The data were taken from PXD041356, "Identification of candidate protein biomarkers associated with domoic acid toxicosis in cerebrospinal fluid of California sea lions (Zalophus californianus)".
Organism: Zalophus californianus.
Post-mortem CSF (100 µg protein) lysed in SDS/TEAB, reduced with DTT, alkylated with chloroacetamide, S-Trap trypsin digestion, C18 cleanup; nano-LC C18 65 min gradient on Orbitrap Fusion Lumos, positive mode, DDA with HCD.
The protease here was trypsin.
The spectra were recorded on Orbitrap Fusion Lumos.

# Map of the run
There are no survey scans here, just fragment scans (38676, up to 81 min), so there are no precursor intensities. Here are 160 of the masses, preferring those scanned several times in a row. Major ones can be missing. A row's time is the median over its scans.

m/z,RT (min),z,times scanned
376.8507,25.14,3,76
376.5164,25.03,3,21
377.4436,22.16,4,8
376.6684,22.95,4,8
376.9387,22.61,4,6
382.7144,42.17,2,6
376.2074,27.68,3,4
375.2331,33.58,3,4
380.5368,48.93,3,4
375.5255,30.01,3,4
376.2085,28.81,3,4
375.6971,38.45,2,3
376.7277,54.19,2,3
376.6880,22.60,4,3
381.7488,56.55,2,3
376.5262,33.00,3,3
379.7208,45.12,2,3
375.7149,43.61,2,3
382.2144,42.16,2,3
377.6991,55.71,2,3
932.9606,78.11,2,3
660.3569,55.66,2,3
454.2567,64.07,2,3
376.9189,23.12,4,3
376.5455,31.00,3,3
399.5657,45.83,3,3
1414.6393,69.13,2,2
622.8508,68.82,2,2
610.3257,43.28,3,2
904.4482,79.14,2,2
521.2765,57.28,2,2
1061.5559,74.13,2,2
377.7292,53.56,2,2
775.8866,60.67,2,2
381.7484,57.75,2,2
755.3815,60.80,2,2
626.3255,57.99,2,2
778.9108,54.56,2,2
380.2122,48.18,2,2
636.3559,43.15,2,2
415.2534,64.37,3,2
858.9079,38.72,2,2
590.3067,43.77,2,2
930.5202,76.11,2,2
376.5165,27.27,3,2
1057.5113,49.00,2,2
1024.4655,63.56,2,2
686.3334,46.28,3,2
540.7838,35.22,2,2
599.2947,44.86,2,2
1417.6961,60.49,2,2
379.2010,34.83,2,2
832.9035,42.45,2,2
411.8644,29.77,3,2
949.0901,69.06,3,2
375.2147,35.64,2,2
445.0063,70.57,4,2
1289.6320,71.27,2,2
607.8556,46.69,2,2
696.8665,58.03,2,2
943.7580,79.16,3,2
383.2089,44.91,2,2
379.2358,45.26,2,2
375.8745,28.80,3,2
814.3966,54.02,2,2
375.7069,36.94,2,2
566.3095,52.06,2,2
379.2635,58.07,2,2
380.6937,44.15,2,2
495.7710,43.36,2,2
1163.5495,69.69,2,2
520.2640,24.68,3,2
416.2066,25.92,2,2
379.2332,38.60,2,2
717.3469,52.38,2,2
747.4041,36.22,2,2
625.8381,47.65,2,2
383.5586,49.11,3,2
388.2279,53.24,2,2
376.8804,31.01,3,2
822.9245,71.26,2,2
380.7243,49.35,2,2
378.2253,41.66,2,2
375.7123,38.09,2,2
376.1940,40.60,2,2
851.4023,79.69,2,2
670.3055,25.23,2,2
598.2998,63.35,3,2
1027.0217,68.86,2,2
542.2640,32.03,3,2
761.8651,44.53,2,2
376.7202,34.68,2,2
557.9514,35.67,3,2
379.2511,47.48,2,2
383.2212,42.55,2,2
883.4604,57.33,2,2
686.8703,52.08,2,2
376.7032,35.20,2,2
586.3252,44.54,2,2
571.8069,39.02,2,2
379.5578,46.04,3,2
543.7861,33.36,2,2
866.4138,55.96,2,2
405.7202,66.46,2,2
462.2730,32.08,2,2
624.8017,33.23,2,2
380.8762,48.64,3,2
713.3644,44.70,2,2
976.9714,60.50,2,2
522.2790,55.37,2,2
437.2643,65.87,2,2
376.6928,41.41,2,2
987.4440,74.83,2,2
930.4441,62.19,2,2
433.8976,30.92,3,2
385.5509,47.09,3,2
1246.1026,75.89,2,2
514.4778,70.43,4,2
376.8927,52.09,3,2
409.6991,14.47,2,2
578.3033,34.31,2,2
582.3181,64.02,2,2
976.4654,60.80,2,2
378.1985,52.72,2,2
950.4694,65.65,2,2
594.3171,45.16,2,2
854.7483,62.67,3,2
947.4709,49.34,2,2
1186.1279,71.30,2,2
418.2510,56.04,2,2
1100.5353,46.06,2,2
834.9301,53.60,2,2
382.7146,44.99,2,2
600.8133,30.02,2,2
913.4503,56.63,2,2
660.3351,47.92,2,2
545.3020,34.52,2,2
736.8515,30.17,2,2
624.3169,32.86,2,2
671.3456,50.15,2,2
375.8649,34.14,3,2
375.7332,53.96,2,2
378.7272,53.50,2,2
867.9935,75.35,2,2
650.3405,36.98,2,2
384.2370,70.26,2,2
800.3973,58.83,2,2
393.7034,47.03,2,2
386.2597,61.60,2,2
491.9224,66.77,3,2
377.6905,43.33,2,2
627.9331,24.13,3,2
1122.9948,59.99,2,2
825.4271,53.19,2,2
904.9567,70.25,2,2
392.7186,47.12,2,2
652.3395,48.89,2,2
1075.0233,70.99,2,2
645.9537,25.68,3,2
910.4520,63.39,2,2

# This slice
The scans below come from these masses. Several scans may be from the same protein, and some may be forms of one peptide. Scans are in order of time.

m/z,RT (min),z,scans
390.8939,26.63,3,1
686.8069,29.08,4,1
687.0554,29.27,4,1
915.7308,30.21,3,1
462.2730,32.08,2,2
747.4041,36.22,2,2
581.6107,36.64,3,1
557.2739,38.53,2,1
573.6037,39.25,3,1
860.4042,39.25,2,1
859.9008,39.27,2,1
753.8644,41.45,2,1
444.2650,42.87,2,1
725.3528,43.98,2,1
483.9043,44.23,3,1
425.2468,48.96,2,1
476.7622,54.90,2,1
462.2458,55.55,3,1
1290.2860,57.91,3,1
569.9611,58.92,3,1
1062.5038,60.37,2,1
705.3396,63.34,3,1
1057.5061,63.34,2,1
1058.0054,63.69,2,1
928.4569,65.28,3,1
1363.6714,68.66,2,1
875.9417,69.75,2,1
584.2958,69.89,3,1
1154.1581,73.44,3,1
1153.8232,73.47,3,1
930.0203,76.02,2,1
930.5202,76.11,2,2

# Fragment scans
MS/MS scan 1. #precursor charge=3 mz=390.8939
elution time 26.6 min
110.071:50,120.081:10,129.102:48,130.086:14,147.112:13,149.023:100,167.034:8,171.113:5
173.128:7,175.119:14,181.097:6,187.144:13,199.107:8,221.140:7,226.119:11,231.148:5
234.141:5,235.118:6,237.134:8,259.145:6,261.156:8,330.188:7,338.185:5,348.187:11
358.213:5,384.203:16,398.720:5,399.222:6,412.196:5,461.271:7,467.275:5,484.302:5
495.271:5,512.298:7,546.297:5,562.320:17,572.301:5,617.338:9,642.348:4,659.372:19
Interpretation: KFVHPTLSNK
Est. probability: 0.99
Protein: Receptor expression-enhancing protein (REEP2, A0A6J2E386)
Annotation:
- 110.071: Imm-H
- 120.081: Imm-F
- 129.102: y1-H2O
- 130.086: y1-NH3
- 147.112: y1
- 259.145: b2-NH3
- 261.156: y2
- 330.188: y6++
- 348.187: y3
- 358.213: b3-NH3
- 384.203: int(FVH)
- 398.720: y7++
- 399.222: int(PTLS)
- 461.271: y4
- 484.302: a4
- 495.271: b4-NH3
- 512.298: b4
- 562.320: y5
- 642.348: y6-NH3
- 659.372: y6

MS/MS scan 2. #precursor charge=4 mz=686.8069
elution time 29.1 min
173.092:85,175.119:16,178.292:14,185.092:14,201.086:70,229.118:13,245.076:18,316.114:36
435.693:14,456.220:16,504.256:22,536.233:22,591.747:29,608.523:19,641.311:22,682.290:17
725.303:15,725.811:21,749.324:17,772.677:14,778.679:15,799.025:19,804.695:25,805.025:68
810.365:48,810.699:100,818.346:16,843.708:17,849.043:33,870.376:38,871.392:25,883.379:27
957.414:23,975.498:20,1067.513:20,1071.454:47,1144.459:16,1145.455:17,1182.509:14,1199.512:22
Interpretation: AEDPSDRPLEGQSYQNSGGDHSQNR
Est. probability: 0.90
Protein: ADP-ribosylation factor GTPase-activating protein 1 (ARFGAP1, A0A6J2FH00)
Annotation:
- 173.092: a2
- 175.119: y1
- 185.092: int(PS)
- 201.086: b2
- 245.076: int(ED)
- 316.114: b3
- 435.693: y8++
- 456.220: int(PSDR)
- 504.256: y4
- 536.233: y10++
- 591.747: y11-NH3++
- 641.311: y5
- 725.303: y13++
- 810.365: y22+++
- 810.699: y22+++ isotope
- 870.376: y8
- 957.414: y9
- 1071.454: y10
- 1199.512: y11

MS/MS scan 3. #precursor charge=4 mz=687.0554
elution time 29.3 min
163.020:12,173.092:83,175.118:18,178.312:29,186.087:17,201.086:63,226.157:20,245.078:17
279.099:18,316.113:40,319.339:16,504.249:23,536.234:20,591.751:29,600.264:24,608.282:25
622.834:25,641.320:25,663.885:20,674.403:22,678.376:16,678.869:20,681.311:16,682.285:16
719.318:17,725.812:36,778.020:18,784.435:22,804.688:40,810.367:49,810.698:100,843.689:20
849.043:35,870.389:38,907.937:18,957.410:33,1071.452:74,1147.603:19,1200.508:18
Interpretation: AEDPSDRPLEGQSYQNSGGDHSQNR with an M+1 precursor
Est. probability: 0.85
Protein: ADP-ribosylation factor GTPase-activating protein 1 (ARFGAP1, A0A6J2FH00)
Annotation:
- 173.092: a2
- 175.118: y1
- 186.087: int(GQ)
- 201.086: b2
- 245.078: int(ED)
- 316.113: b3
- 504.249: y4
- 536.234: y10++
- 591.751: y11-NH3++
- 600.264: y11++
- 641.320: y5
- 778.020: y21+++
- 810.367: y22+++
- 810.698: y22+++ isotope
- 870.389: y8
- 957.410: y9
- 1071.452: y10

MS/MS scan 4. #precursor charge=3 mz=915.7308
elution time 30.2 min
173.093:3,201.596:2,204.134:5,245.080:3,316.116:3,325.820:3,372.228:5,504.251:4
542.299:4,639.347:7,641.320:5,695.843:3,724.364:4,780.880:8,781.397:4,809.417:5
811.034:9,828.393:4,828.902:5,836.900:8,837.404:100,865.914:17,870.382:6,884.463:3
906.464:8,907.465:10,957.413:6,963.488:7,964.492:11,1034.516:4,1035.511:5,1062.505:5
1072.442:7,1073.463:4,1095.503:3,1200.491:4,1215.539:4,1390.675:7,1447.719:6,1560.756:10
Compared with scan 2, this peptide measures about 0.97 Da heavier. Shared peaks include that scan's b3, y4, y5, y8 and y9. Shifted by that mass: scan 2's y10 to 1072.442, y11 to 1200.491.
Interpretation: AEDPSDRPLEGQSYQN(+0.98)SGGDHSQNR
Est. probability: 0.90
Protein: ADP-ribosylation factor GTPase-activating protein 1 (ARFGAP1, A0A6J2FH00)
Annotation:
- 173.093: a2
- 316.116: b3
- 504.251: y4
- 641.320: y5
- 870.382: y8
- 957.413: y9
- 1072.442: y10
- 1200.491: y11
- 1215.539: y22++

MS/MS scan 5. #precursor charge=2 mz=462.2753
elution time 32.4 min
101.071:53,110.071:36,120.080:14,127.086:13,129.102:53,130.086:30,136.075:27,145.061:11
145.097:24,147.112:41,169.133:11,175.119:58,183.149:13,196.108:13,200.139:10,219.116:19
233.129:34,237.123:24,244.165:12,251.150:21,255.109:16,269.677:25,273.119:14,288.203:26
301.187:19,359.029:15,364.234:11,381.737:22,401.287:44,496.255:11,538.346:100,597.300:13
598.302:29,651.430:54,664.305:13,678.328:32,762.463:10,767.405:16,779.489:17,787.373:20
Interpretation: GSQLHLIR
Est. probability: 0.99
Protein: LOW QUALITY PROTEIN: valacyclovir hydrolase (BPHL, A0A6J2DQH2)
Annotation:
- 101.071: Imm-Q
- 110.071: Imm-H
- 145.061: b2
- 175.119: y1
- 251.150: int(LH)
- 255.109: b3-H2O
- 269.677: y4++
- 273.119: b3
- 288.203: y2
- 364.234: int(LHL)
- 381.737: y6-NH3++
- 401.287: y3
- 538.346: y4
- 651.430: y5
- 762.463: y6-NH3
- 779.489: y6

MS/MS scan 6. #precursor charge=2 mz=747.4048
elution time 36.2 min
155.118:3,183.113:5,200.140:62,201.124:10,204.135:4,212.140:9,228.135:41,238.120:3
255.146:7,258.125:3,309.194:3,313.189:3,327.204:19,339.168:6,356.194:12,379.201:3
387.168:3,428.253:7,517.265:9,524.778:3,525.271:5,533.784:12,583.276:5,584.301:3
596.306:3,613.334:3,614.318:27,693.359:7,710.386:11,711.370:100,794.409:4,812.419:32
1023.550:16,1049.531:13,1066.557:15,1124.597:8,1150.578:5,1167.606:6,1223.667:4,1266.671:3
Interpretation: AGGAAVIITEPEHTK
Est. probability: 0.60
Protein: Protein RCC2 (RCC2, A0A6J2EVT7), if the peptide is right
Annotation: nothing assigned

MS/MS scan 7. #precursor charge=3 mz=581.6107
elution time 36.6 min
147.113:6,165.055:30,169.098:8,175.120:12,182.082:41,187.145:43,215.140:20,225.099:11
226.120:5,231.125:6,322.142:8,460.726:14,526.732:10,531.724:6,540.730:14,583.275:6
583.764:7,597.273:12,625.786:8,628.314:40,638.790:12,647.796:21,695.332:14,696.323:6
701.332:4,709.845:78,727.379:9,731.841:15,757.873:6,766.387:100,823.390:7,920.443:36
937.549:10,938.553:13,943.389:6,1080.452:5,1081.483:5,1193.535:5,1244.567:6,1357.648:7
Interpretation: KHNNC(+57.02)MASHLTPAVY
Est. probability: 0.99
Protein: Creatine kinase U-type, mitochondrial (LOC113909560, A0A6J2B3X7)
Annotation:
- 182.082: y1
- 531.724: b9-H2O++
- 540.730: b9++
- 597.273: b10++
- 638.790: b11-H2O++
- 647.796: b11++
- 696.323: b12++
- 731.841: b13++
- 943.389: b8
- 1080.452: b9
- 1193.535: b10

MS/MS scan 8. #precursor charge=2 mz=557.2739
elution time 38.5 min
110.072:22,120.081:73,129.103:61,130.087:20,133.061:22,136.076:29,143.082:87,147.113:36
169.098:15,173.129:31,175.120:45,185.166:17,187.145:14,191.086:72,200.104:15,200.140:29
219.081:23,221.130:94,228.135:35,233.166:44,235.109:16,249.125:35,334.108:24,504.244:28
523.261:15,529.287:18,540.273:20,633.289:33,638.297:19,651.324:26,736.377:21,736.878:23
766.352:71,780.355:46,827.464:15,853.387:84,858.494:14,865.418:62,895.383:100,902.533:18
Interpretation: LFSGASMASSR
Est. probability: 0.90
Not ruled out: TFVDQYGQR [0.05]
More than one sequence is compatible with the scan.
Protein: Mitochondrial dicarboxylate carrier (SLC25A10, A0A6J2B1Y4)
Annotation (first sequence):
- 120.081: Imm-F
- 175.120: y1
- 233.166: a2
- 638.297: y6
- 766.352: y8
- 853.387: y9
Probably co-isolated: SMDFEEAER (2+), giving b2 219.081, b3 334.108, y4 504.244, y5 633.289, y6 780.355, y7 895.383

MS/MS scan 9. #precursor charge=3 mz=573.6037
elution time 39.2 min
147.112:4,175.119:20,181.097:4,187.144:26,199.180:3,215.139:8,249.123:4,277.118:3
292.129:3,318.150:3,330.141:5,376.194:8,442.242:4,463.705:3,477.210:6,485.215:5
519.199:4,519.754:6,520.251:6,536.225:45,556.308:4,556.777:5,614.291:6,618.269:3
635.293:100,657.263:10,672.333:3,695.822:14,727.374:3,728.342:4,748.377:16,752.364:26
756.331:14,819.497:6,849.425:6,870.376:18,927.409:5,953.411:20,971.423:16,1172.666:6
Interpretation: FEAHGDVNTIVC(+57.02)NSR
Est. probability: 0.99
Protein: Galectin (LGALS1, A0A6J2D2T0)
Annotation:
- 175.119: y1
- 187.144: int(TI-CO)
- 215.139: int(TI)
- 249.123: a2
- 277.118: b2
- 318.150: y5++
- 330.141: b3-H2O
- 376.194: y3
- 477.210: b9-H2O++
- 485.215: b4
- 519.199: y4-NH3
- 536.225: y4
- 618.269: y5-NH3
- 635.293: y5
- 657.263: b6
- 728.342: a7
- 748.377: y6
- 756.331: b7
- 849.425: y7
- 870.376: b8
- 953.411: b9-H2O
- 971.423: b9

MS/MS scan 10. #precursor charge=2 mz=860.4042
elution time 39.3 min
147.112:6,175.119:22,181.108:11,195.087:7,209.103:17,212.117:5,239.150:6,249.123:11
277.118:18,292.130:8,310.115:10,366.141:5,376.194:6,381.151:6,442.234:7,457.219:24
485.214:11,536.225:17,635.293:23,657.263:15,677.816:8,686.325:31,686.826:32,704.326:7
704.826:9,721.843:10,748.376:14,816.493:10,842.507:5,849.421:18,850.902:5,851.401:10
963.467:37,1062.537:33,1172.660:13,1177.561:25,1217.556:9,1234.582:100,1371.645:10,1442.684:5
Interpretation: FEAHGDVNTIVC(+57.02)NSR with an M+1 precursor
Est. probability: 0.99
Protein: Galectin (LGALS1, A0A6J2D2T0)
Annotation:
- 175.119: y1
- 181.108: int(AH-CO)
- 195.087: int(HG)
- 209.103: int(AH)
- 249.123: a2
- 277.118: b2
- 310.115: int(HGD)
- 376.194: y3
- 381.151: int(AHGD)
- 457.219: a4
- 485.214: b4
- 536.225: y4
- 635.293: y5
- 657.263: b6
- 677.816: y12-NH3++
- 686.325: y12++
- 686.826: y12++ isotope
- 721.843: y13++
- 748.376: y6
- 849.421: y7
- 963.467: y8
- 1062.537: y9
- 1177.561: y10
- 1217.556: y11-NH3
- 1234.582: y11
- 1371.645: y12
- 1442.684: y13

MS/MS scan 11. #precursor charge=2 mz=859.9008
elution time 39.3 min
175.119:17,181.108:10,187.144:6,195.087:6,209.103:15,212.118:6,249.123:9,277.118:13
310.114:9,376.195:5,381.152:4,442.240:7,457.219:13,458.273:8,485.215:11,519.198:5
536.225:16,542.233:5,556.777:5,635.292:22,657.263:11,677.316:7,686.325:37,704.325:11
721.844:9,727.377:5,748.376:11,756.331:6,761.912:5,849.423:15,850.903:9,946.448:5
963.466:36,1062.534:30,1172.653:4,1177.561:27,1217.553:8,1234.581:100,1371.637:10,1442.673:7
The same neutral mass as scan 9, in a different charge state and at about the same time. Shared peaks include scan 9's b6, b7, y1, y3, y4, y5, y6 and y7.
Interpretation: FEAHGDVNTIVC(+57.02)NSR
Est. probability: 0.99
Protein: Galectin (LGALS1, A0A6J2D2T0)
Annotation:
- 175.119: y1
- 181.108: int(AH-CO)
- 195.087: int(HG)
- 209.103: int(AH)
- 249.123: a2
- 277.118: b2
- 310.114: int(HGD)
- 376.195: y3
- 381.152: int(AHGD)
- 457.219: a4
- 485.215: b4
- 519.198: y4-NH3
- 536.225: y4
- 542.233: b5
- 635.292: y5
- 657.263: b6
- 677.316: y12-H2O++
- 686.325: y12++
- 721.844: y13++
- 748.376: y6
- 756.331: b7
- 849.423: y7
- 946.448: y8-NH3
- 963.466: y8
- 1062.534: y9
- 1177.561: y10
- 1217.553: y11-NH3
- 1234.581: y11
- 1371.637: y12
- 1442.673: y13

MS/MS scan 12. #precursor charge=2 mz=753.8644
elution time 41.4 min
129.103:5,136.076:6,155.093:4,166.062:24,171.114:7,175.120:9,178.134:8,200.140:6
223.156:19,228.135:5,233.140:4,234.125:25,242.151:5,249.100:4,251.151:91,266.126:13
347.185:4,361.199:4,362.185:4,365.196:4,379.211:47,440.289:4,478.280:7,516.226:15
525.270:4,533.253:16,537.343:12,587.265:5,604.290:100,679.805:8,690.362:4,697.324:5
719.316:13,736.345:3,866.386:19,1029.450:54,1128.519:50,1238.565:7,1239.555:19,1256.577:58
Interpretation: LHQVYFDAPTC(+57.02)R
Est. probability: 0.99
Protein: Synaptophysin (LOC113931032, A0A6J2ECB3)
Annotation:
- 136.076: Imm-Y
- 175.120: y1
- 200.140: int(QV-CO)
- 223.156: a2
- 228.135: int(QV)
- 233.140: b2-H2O
- 251.151: b2
- 266.126: int(HQ)
- 361.199: b3-H2O
- 362.185: b3-NH3
- 365.196: int(HQV)
- 379.211: b3
- 478.280: b4
- 516.226: y4-NH3
- 533.253: y4
- 587.265: y5-NH3
- 604.290: y5
- 697.324: y11++
- 719.316: y6
- 866.386: y7
- 1029.450: y8
- 1128.519: y9
- 1238.565: y10-H2O
- 1239.555: y10-NH3
- 1256.577: y10

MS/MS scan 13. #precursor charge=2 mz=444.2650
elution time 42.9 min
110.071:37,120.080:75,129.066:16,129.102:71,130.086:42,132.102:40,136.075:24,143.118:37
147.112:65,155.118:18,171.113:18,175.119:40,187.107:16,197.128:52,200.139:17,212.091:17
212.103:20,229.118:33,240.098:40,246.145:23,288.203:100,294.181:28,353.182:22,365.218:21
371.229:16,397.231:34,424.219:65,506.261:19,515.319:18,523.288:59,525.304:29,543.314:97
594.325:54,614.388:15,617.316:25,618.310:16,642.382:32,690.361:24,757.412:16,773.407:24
Interpretation: KLETAVNL
Est. probability: 0.98
Protein: Non-selective voltage-gated ion channel VDAC1 (LOC113933268, A0A6J2EJ60)
Annotation:
- 132.102: y1
- 229.118: y2-NH3
- 246.145: y2
- 371.229: b3
- 515.319: a5
- 525.304: b5-H2O
- 543.314: b5
- 614.388: a6
- 642.382: b6

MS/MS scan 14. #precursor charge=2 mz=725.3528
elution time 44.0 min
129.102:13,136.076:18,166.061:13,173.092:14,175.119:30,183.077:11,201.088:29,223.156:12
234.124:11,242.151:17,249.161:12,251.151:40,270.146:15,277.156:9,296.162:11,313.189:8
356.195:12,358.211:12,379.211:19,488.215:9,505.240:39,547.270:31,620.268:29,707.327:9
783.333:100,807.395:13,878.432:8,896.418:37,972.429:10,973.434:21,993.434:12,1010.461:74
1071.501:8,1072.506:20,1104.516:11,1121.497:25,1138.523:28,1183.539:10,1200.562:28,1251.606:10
Against scan 12, this peptide measures about 57.02 Da lighter. Shared peaks include that scan's b2, b3 and y1. Moved by the same mass: that scan's y5 to 547.270, y8 to 972.429, y9 to 1071.501.
Interpretation: LHQVYFDAPTCR
Est. probability: 0.85
Protein: Synaptophysin (LOC113931032, A0A6J2ECB3)
Annotation:
- 136.076: Imm-Y
- 175.119: y1
- 223.156: a2
- 251.151: b2
- 379.211: b3
- 547.270: y5
- 972.429: y8
- 1071.501: y9

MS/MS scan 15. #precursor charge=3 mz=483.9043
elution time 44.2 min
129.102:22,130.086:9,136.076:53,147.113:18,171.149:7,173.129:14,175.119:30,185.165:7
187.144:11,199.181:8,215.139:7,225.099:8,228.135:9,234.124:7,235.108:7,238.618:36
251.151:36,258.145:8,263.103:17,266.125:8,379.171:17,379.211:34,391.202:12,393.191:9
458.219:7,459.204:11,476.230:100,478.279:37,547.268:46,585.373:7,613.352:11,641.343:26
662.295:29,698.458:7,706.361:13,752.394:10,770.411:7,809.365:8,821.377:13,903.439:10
Same neutral mass as scan 14, at another charge and at about the same time. Shared peaks include that scan's b2, b3, y1 and y5.
Interpretation: LHQVYFDAPTCR
Est. probability: 0.99
Protein: Synaptophysin (LOC113931032, A0A6J2ECB3)
Annotation:
- 136.076: Imm-Y
- 175.119: y1
- 228.135: int(QV)
- 235.108: int(FD-CO)
- 238.618: y4++
- 251.151: b2
- 263.103: int(FD)
- 266.125: int(HQ)
- 379.211: b3
- 391.202: int(QVY)
- 458.219: y4-H2O
- 459.204: y4-NH3
- 476.230: y4
- 478.279: b4
- 547.268: y5
- 613.352: a5
- 641.343: b5
- 662.295: y6
- 809.365: y7
- 903.439: b7

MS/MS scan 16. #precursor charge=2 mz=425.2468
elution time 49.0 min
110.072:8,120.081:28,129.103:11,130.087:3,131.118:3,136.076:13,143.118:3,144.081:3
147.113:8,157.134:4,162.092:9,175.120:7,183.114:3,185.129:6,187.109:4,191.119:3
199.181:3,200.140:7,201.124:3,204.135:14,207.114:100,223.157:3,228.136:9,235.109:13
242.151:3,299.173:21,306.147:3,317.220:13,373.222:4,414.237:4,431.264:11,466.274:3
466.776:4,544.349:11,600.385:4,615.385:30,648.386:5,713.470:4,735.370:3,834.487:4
Interpretation: SFALNLGK
Est. probability: 0.99
Protein: Galectin (LGALS1, A0A6J2D2T0)
Annotation:
- 120.081: Imm-F
- 129.103: y1-H2O
- 130.087: y1-NH3
- 147.113: y1
- 157.134: int(AL-CO)
- 185.129: int(AL)
- 187.109: y2-NH3
- 200.140: int(LN-CO)
- 204.135: y2
- 207.114: a2
- 228.136: int(LN)
- 235.109: b2
- 299.173: int(ALN)
- 306.147: b3
- 317.220: y3
- 373.222: y7-NH3++
- 414.237: y4-NH3
- 431.264: y4
- 544.349: y5
- 615.385: y6

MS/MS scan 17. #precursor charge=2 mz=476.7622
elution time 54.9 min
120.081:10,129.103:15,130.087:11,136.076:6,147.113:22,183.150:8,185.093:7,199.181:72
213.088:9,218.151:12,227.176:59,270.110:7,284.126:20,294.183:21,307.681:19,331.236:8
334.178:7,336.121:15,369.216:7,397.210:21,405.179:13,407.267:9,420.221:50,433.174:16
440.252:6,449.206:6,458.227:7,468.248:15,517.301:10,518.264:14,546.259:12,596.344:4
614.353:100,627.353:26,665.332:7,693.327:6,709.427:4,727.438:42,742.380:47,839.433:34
Interpretation: LPDGYLFK
Est. probability: 0.99
Protein: Galectin (LGALS1, A0A6J2D2T0)
Annotation:
- 120.081: Imm-F
- 129.103: y1-H2O
- 130.087: y1-NH3
- 136.076: Imm-Y
- 147.113: y1
- 183.150: a2
- 270.110: int(PDG)
- 294.183: y2
- 334.178: int(GYL)
- 336.121: int(DGY)
- 407.267: y3
- 420.221: y7++
- 433.174: int(PDGY)
- 449.206: int(DGYL)
- 468.248: precursor-NH3++
- 518.264: a5
- 546.259: b5
- 627.353: y5
- 693.327: int(PDGYLF)
- 742.380: y6
- 839.433: y7

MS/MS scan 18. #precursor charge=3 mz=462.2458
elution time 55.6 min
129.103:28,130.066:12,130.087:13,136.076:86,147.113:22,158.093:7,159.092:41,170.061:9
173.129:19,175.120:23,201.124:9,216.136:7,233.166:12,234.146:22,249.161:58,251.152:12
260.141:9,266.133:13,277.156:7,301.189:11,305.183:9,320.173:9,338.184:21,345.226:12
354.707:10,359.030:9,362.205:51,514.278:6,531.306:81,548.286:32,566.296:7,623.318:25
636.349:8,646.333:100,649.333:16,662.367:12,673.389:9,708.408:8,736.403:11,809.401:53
Interpretation: SIHLDGLTWGASK
Est. probability: 0.99
Protein: Elongation factor 1-delta (EEF1D, A0A6J2E4U0)
Annotation:
- 129.103: y1-H2O
- 130.087: y1-NH3
- 147.113: y1
- 159.092: Imm-W
- 173.129: a2
- 201.124: b2
- 216.136: y2-H2O
- 234.146: y2
- 266.133: y5-NH3++
- 305.183: y3
- 320.173: b3-H2O
- 338.184: b3
- 362.205: y4
- 548.286: y5
- 566.296: b5
- 623.318: b6
- 649.333: y6
- 708.408: a7
- 736.403: b7
Probably co-isolated: LYDWGLR (2+), giving y1 175.120, b2 277.156, y3 345.226, y4 531.306, y5 646.333, y6 809.401

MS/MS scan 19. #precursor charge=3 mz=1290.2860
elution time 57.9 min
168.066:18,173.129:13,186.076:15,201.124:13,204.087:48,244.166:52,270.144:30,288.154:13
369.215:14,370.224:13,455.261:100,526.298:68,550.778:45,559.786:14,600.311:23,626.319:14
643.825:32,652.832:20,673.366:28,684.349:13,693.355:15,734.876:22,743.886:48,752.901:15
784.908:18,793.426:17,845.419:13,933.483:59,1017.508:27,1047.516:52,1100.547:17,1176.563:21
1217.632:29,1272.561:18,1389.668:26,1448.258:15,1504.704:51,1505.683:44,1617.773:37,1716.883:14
Interpretation: unknown

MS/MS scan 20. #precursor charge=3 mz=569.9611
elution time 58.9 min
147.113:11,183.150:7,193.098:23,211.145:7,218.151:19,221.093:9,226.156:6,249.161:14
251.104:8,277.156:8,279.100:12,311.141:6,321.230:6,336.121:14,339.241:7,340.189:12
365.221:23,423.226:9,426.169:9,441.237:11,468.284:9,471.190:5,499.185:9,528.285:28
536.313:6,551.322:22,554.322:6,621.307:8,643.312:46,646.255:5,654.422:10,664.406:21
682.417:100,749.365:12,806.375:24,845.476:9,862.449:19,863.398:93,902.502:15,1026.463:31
Interpretation: KPLETLYGYDYFAK
Est. probability: 0.99
Protein: LOW QUALITY PROTEIN: valacyclovir hydrolase (BPHL, A0A6J2DQH2)
Annotation:
- 147.113: y1
- 183.150: int(PL-CO)
- 193.098: int(YG-CO)
- 211.145: int(PL)
- 218.151: y2
- 221.093: int(YG)
- 226.156: b2
- 249.161: int(LY-CO)
- 251.104: int(YD-CO)
- 277.156: int(LY)
- 279.100: int(YD)
- 311.141: int(YF)
- 321.230: b3-H2O
- 336.121: int(GYD)
- 339.241: b3
- 340.189: int(PLE)
- 365.221: y3
- 426.169: int(DYF)
- 441.237: int(PLET)
- 468.284: b4
- 499.185: int(YGYD)
- 528.285: y4
- 551.322: b5-H2O
- 554.322: int(PLETL)
- 643.312: y5
- 654.422: a6
- 664.406: b6-H2O
- 682.417: b6
- 806.375: y6
- 845.476: b7
- 863.398: y7
- 902.502: b8
- 1026.463: y8

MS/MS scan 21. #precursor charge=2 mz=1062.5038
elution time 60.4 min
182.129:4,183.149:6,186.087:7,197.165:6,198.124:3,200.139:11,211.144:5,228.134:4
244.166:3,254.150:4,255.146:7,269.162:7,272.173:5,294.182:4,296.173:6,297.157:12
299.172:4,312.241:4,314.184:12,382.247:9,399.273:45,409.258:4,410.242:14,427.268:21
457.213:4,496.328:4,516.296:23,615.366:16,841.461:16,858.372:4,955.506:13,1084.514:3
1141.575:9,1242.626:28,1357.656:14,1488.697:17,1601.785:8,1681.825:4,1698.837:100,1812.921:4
Interpretation: no reliable match
Several fragments fit a peptide of similar m/z: KANIPIMDTGENPEVPFPR (2+), giving b2 200.139, y2 272.173, b3 314.184, b4 427.268, y4 516.296, y5 615.366, y7 841.461

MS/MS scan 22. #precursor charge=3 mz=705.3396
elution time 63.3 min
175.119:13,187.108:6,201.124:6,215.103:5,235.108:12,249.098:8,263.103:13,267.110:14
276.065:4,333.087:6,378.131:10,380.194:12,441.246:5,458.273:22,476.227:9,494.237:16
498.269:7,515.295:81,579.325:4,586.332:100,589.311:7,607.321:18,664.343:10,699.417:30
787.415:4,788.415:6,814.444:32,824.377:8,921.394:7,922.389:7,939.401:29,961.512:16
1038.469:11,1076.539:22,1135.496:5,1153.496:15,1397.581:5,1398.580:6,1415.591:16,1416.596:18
Interpretation: EHINLGC(+57.02)DVDFDIAGPSVR
Est. probability: 0.99
Protein: Non-selective voltage-gated ion channel VDAC1 (LOC113933268, A0A6J2EJ60)
Annotation:
- 175.119: y1
- 187.108: int(SV)
- 215.103: int(DV)
- 235.108: int(DF-CO)
- 249.098: b2-H2O
- 263.103: int(DF)
- 267.110: b2
- 276.065: int(C(+57.02)D)
- 333.087: int(GC(+57.02)D)
- 378.131: int(DFD)
- 380.194: b3
- 441.246: y4-NH3
- 458.273: y4
- 476.227: b4-H2O
- 494.237: b4
- 498.269: y5-NH3
- 515.295: y5
- 579.325: a5
- 586.332: y6
- 589.311: b5-H2O
- 607.321: b5
- 664.343: b6
- 699.417: y7
- 814.444: y8
- 824.377: b7
- 921.394: b8-H2O
- 939.401: b8
- 961.512: y9
- 1038.469: b9
- 1076.539: y10
- 1135.496: b10-H2O
- 1153.496: b10
- 1397.581: b12-H2O
- 1398.580: b12-H2O isotope
- 1415.591: b12
- 1416.596: b12 isotope

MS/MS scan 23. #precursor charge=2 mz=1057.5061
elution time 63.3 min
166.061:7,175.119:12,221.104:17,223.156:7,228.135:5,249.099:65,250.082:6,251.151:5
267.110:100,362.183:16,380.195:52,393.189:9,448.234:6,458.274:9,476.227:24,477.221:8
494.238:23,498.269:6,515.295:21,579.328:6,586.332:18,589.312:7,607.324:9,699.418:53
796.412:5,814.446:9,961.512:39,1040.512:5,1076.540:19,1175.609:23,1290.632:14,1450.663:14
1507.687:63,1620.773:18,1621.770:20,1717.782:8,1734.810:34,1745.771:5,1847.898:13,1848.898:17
The same neutral mass as scan 22, at another charge and at about the same time. Recurring here: scan 22's y1, y4, y5, y6, y7, y8, y9 and y10.
Interpretation: EHINLGC(+57.02)DVDFDIAGPSVR
Est. probability: 0.99
Protein: Non-selective voltage-gated ion channel VDAC1 (LOC113933268, A0A6J2EJ60)
Annotation:
- 175.119: y1
- 223.156: int(HI-CO)
- 228.135: int(IN)
- 249.099: b2-H2O
- 251.151: int(HI)
- 267.110: b2
- 362.183: b3-H2O
- 380.195: b3
- 458.274: y4
- 476.227: b4-H2O
- 494.238: b4
- 498.269: y5-NH3
- 515.295: y5
- 579.328: a5
- 586.332: y6
- 589.312: b5-H2O
- 607.324: b5
- 699.418: y7
- 814.446: y8
- 961.512: y9
- 1076.540: y10
- 1175.609: y11
- 1290.632: y12
- 1450.663: y13
- 1507.687: y14
- 1620.773: y15
- 1621.770: y15 isotope
- 1717.782: y16-NH3
- 1734.810: y16
- 1847.898: y17
- 1848.898: y17 isotope

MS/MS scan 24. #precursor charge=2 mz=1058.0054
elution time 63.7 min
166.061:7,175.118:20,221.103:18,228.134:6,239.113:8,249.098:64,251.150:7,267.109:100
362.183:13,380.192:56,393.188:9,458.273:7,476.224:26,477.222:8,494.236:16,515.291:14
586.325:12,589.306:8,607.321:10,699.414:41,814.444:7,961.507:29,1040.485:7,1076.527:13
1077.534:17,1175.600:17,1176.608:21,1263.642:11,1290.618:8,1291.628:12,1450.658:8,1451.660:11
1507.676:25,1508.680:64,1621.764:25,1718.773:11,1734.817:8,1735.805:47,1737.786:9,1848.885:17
Interpretation: EHINLGC(+57.02)DVDFDIAGPSVR with an M+1 precursor
Est. probability: 0.99
Protein: Non-selective voltage-gated ion channel VDAC1 (LOC113933268, A0A6J2EJ60)
Annotation:
- 175.118: y1
- 228.134: int(IN)
- 239.113: a2
- 249.098: b2-H2O
- 251.150: int(HI)
- 267.109: b2
- 362.183: b3-H2O
- 380.192: b3
- 458.273: y4
- 476.224: b4-H2O
- 494.236: b4
- 515.291: y5
- 586.325: y6
- 589.306: b5-H2O
- 607.321: b5
- 699.414: y7
- 814.444: y8
- 961.507: y9
- 1076.527: y10
- 1077.534: y10 isotope
- 1175.600: y11
- 1176.608: y11 isotope
- 1290.618: y12
- 1291.628: y12 isotope
- 1450.658: y13
- 1451.660: y13 isotope
- 1507.676: y14
- 1508.680: y14 isotope
- 1734.817: y16

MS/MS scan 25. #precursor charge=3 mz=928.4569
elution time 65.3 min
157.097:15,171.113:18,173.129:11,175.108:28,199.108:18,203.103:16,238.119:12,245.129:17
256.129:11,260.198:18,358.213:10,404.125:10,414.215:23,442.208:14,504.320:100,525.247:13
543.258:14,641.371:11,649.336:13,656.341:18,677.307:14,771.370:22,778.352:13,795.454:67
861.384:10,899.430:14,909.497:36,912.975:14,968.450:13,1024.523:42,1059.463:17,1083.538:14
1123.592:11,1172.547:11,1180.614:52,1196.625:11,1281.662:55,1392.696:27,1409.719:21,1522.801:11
Interpretation: TTPTGWTLDQC(+57.02)IQTGVDNPGHPFIK
Est. probability: 0.99
Protein: Creatine kinase U-type, mitochondrial (LOC113909560, A0A6J2B3X7)
Annotation:
- 157.097: int(GV)
- 171.113: int(TP-CO)
- 175.108: a2
- 199.108: int(TP)
- 203.103: b2
- 238.119: int(PTG-H2O)
- 245.129: int(PF)
- 256.129: int(PTG)
- 260.198: y2
- 358.213: int(PFI)
- 404.125: int(DQC(+57.02))
- 442.208: int(PTGW)
- 504.320: y4
- 543.258: int(PTGWT)
- 656.341: int(PTGWTL)
- 795.454: y7
- 909.497: y8
- 1024.523: y9
- 1123.592: y10
- 1180.614: y11
- 1281.662: y12
- 1392.696: y13-NH3
- 1409.719: y13
- 1522.801: y14

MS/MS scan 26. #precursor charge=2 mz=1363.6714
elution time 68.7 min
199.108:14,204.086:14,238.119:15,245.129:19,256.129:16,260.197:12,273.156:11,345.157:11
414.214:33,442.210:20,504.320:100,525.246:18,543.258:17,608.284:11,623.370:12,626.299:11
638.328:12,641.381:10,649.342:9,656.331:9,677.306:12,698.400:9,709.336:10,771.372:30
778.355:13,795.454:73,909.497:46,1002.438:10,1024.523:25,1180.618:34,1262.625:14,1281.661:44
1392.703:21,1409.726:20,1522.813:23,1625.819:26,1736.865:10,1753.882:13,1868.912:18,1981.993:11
Compared with scan 25, this peptide measures about 57.02 Da lighter. Shared peaks include that scan's y4, y7, y8, y9, y11, y12, y13 and y14.
Interpretation: TTPTGWTLDQCIQTGVDNPGHPFIK
Est. probability: 0.99
Protein: Creatine kinase U-type, mitochondrial (LOC113909560, A0A6J2B3X7)
Annotation:
- 199.108: int(TP)
- 238.119: int(PTG-H2O)
- 245.129: int(PF)
- 256.129: int(PTG)
- 260.197: y2
- 345.157: int(TGW)
- 442.210: int(PTGW)
- 504.320: y4
- 543.258: int(PTGWT)
- 626.299: b6-H2O
- 641.381: y5
- 698.400: y6
- 795.454: y7
- 909.497: y8
- 1024.523: y9
- 1180.618: y11
- 1262.625: y23++
- 1281.661: y12
- 1392.703: y13-NH3
- 1409.726: y13
- 1522.813: y14
- 1625.819: y15
- 1736.865: y16-NH3
- 1753.882: y16
- 1868.912: y17
- 1981.993: y18

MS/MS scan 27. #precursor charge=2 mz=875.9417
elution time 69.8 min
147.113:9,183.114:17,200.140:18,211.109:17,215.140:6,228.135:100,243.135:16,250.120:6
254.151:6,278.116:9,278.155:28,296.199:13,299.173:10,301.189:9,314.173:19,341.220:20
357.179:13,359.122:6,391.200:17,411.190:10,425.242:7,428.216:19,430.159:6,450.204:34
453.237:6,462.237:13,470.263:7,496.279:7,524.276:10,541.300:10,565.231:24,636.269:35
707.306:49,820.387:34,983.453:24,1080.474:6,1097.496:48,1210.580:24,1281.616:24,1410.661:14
Interpretation: LNLEAINYLAADGDMK
Est. probability: 0.99
Protein: Galectin (LGALS1, A0A6J2D2T0)
Annotation:
- 147.113: y1
- 200.140: a2
- 211.109: b2-NH3
- 215.140: int(LE-CO)
- 228.135: b2
- 243.135: int(LE)
- 250.120: int(NY-CO)
- 278.116: int(NY)
- 278.155: y2
- 299.173: int(AIN)
- 314.173: int(LEA)
- 341.220: b3
- 357.179: int(NLE)
- 359.122: int(ADGD)
- 391.200: int(INY)
- 428.216: int(NLEA)
- 450.204: y4
- 453.237: b4-NH3
- 462.237: int(AINY)
- 470.263: b4
- 524.276: b5-NH3
- 541.300: b5
- 565.231: y5
- 636.269: y6
- 707.306: y7
- 820.387: y8
- 983.453: y9
- 1080.474: y10-NH3
- 1097.496: y10
- 1210.580: y11
- 1281.616: y12
- 1410.661: y13

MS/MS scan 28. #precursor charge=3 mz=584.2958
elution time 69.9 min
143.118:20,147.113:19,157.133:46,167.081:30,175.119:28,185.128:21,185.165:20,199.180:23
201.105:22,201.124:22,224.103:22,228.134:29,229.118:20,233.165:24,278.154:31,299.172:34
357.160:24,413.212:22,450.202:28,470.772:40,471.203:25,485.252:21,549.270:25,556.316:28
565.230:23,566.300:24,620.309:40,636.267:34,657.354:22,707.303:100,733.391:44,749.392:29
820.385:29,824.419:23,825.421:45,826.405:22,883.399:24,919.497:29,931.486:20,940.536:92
Same neutral mass as scan 27, at another charge and at about the same time. Recurring here: scan 27's b2, y1, y2, y4, y5, y6, y7 and y8.
Interpretation: LNLEAINYLAADGDMK
Est. probability: 0.99
Protein: Galectin (LGALS1, A0A6J2D2T0)
Annotation:
- 147.113: y1
- 228.134: b2
- 278.154: y2
- 299.172: int(AIN)
- 450.202: y4
- 565.230: y5
- 636.267: y6
- 707.303: y7
- 820.385: y8
- 931.486: b8

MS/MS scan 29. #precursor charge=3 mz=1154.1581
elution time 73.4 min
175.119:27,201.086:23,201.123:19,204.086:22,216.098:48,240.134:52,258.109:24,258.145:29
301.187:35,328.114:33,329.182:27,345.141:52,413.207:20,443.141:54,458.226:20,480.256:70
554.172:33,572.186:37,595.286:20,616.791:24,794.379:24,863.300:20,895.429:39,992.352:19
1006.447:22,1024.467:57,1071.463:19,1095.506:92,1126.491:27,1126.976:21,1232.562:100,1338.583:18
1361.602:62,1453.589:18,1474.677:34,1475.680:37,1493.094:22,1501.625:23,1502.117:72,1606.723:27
Interpretation: LSGAEPDDDEYQEFEEMLEHAETAQDFASR with an M+1 precursor
Est. probability: 0.85
Protein: Vacuole membrane protein 1 isoform X1 (VMP1, A0A6J2FK97)
Annotation:
- 175.119: y1
- 201.086: int(AE)
- 201.123: b2
- 216.098: int(SGA)
- 240.134: b3-H2O
- 258.109: int(QE)
- 258.145: b3
- 301.187: a4
- 328.114: int(PDD)
- 329.182: b4
- 345.141: int(SGAE)
- 443.141: int(PDDD)
- 458.226: b5
- 480.256: y4
- 572.186: int(PDDDE)
- 595.286: y5
- 616.791: y11++
- 794.379: y7
- 895.429: y8
- 1006.447: y9-H2O
- 1024.467: y9
- 1095.506: y10
- 1232.562: y11
- 1361.602: y12
- 1474.677: y13
- 1475.680: y13 isotope
- 1493.094: y25-NH3++
- 1501.625: y25++
- 1502.117: y25++ isotope

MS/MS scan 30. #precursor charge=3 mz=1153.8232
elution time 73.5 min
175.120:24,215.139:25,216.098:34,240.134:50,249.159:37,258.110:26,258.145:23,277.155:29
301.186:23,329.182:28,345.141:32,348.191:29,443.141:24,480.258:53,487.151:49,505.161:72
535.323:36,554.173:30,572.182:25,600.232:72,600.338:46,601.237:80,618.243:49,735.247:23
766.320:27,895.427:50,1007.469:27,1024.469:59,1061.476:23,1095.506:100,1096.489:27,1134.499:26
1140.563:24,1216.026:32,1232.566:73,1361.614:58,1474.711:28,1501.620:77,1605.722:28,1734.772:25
Interpretation: LSGAEPDDDEYQEFEEMLEHAETAQDFASR
Est. probability: 0.99
Protein: Vacuole membrane protein 1 isoform X1 (VMP1, A0A6J2FK97)
Annotation:
- 175.120: y1
- 216.098: int(SGA)
- 240.134: b3-H2O
- 258.110: int(QE)
- 258.145: b3
- 301.186: a4
- 329.182: b4
- 345.141: int(SGAE)
- 443.141: int(PDDD)
- 480.258: y4
- 572.182: int(PDDDE)
- 735.247: int(PDDDEY)
- 895.427: y8
- 1024.469: y9
- 1061.476: y18-H2O++
- 1095.506: y10
- 1134.499: y19++
- 1216.026: y20++
- 1232.566: y11
- 1361.614: y12
- 1501.620: y25++
- 1605.722: y14
- 1734.772: y15

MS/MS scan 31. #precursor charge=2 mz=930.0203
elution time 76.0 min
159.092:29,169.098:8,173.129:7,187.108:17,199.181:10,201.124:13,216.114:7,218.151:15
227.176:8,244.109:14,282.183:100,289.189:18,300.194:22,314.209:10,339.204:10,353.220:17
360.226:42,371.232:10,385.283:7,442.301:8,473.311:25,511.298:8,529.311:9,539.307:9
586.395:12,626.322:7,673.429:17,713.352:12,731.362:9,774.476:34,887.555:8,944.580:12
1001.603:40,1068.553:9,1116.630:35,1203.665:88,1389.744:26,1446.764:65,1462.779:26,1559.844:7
Interpretation: VSLLGWSDGGITSLIAAAK
Est. probability: 0.99
Protein: LOW QUALITY PROTEIN: valacyclovir hydrolase (BPHL, A0A6J2DQH2)
Annotation:
- 159.092: Imm-W
- 169.098: b2-H2O
- 187.108: b2
- 199.181: int(LL-CO)
- 201.124: y2-NH3
- 216.114: int(GW-CO)
- 218.151: y2
- 227.176: int(LL)
- 244.109: int(GW)
- 282.183: b3-H2O
- 289.189: y3
- 300.194: b3
- 314.209: int(SLL)
- 360.226: y4
- 371.232: int(SLLG)
- 473.311: y5
- 586.395: y6
- 673.429: y7
- 774.476: y8
- 887.555: y9
- 944.580: y10
- 1001.603: y11
- 1116.630: y12
- 1203.665: y13
- 1389.744: y14
- 1446.764: y15
- 1559.844: y16

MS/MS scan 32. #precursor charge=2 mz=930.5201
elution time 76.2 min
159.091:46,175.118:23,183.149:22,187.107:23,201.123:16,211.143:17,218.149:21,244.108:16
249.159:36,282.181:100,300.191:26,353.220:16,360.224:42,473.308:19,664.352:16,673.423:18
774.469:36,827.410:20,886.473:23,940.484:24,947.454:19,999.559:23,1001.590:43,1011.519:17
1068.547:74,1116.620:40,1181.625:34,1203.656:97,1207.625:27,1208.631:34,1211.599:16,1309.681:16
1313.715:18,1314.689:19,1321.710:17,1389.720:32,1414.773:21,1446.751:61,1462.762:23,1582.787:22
Interpretation: VSLLGWSDGGITSLIAAAK with an M+1 precursor
Est. probability: 0.99
Protein: LOW QUALITY PROTEIN: valacyclovir hydrolase (BPHL, A0A6J2DQH2)
Annotation:
- 159.091: Imm-W
- 187.107: b2
- 201.123: y2-NH3
- 218.149: y2
- 244.108: int(GW)
- 282.181: b3-H2O
- 300.191: b3
- 360.224: y4
- 473.308: y5
- 673.423: y7
- 774.469: y8
- 1001.590: y11
- 1116.620: y12
- 1203.656: y13
- 1389.720: y14
- 1446.751: y15

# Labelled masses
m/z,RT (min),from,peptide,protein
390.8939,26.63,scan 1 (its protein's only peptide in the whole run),KFVHPTLSNK,REEP2 (rests on one peptide)
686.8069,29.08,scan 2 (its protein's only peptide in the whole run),AEDPSDRPLEGQSYQNSGGDHSQNR,ARFGAP1 (rests on one peptide)
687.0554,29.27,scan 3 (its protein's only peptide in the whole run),AEDPSDRPLEGQSYQNSGGDHSQNR with an M+1 precursor,ARFGAP1 (rests on one peptide)
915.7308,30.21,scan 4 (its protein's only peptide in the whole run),AEDPSDRPLEGQSYQN(+0.98)SGGDHSQNR,ARFGAP1 (rests on one peptide)
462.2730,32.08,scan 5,GSQLHLIR,BPHL
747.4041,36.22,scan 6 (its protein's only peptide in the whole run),AGGAAVIITEPEHTK (uncertain),"RCC2, if the peptide is right (rests on one peptide)"
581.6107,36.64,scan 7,KHNNC(+57.02)MASHLTPAVY,"Creatine kinase U-type, mitochondrial (A0A6J2B3X7)"
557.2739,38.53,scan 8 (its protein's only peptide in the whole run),LFSGASMASSR,SLC25A10 (rests on one peptide)
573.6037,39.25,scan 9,FEAHGDVNTIVC(+57.02)NSR,LGALS1
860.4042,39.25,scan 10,FEAHGDVNTIVC(+57.02)NSR with an M+1 precursor,LGALS1
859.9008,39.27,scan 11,FEAHGDVNTIVC(+57.02)NSR,LGALS1
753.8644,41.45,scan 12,LHQVYFDAPTC(+57.02)R,Synaptophysin (A0A6J2ECB3)
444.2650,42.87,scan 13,KLETAVNL,Non-selective voltage-gated ion channel VDAC1 (A0A6J2EJ60)
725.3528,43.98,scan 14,LHQVYFDAPTCR,Synaptophysin (A0A6J2ECB3)
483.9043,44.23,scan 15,LHQVYFDAPTCR,Synaptophysin (A0A6J2ECB3)
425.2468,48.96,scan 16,SFALNLGK,LGALS1
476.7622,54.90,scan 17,LPDGYLFK,LGALS1
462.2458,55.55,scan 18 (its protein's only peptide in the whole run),SIHLDGLTWGASK,EEF1D (rests on one peptide)
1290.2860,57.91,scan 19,not assigned,-
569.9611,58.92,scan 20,KPLETLYGYDYFAK,BPHL
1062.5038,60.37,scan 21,not assigned,-
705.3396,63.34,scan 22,EHINLGC(+57.02)DVDFDIAGPSVR,Non-selective voltage-gated ion channel VDAC1 (A0A6J2EJ60)
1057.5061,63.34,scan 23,EHINLGC(+57.02)DVDFDIAGPSVR,Non-selective voltage-gated ion channel VDAC1 (A0A6J2EJ60)
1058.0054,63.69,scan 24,EHINLGC(+57.02)DVDFDIAGPSVR with an M+1 precursor,Non-selective voltage-gated ion channel VDAC1 (A0A6J2EJ60)
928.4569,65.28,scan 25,TTPTGWTLDQC(+57.02)IQTGVDNPGHPFIK,"Creatine kinase U-type, mitochondrial (A0A6J2B3X7)"
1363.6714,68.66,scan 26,TTPTGWTLDQCIQTGVDNPGHPFIK,"Creatine kinase U-type, mitochondrial (A0A6J2B3X7)"
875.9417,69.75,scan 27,LNLEAINYLAADGDMK,LGALS1
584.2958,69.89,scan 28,LNLEAINYLAADGDMK,LGALS1
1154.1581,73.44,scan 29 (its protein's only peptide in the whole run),LSGAEPDDDEYQEFEEMLEHAETAQDFASR with an M+1 precursor,VMP1 (rests on one peptide)
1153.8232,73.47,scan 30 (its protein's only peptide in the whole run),LSGAEPDDDEYQEFEEMLEHAETAQDFASR,VMP1 (rests on one peptide)
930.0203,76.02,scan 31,VSLLGWSDGGITSLIAAAK,BPHL
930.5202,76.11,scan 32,VSLLGWSDGGITSLIAAAK with an M+1 precursor,BPHL

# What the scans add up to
- Scans 5, 20, 31 and 32: 3 peptides of LOW QUALITY PROTEIN: valacyclovir hydrolase (BPHL, A0A6J2DQH2). These scans cover residues 133-151, 191-204 and 261-268 of its 295 residues.
- Scans 7, 25 and 26: 2 peptides of Creatine kinase U-type, mitochondrial (LOC113909560, A0A6J2B3X7). These scans cover residues 58-72 and 79-103 of its 417 residues.
- Scans 9, 10, 11, 16, 17, 27 and 28: 4 peptides of Galectin (LGALS1, A0A6J2D2T0). These scans cover residues 30-37, 50-64, 101-108 and 113-128 of its 135 residues.
- Scans 13, 22, 23 and 24: 2 peptides of Non-selective voltage-gated ion channel VDAC1 (LOC113933268, A0A6J2EJ60). These scans cover residues 121-139 and 201-208 of its 283 residues.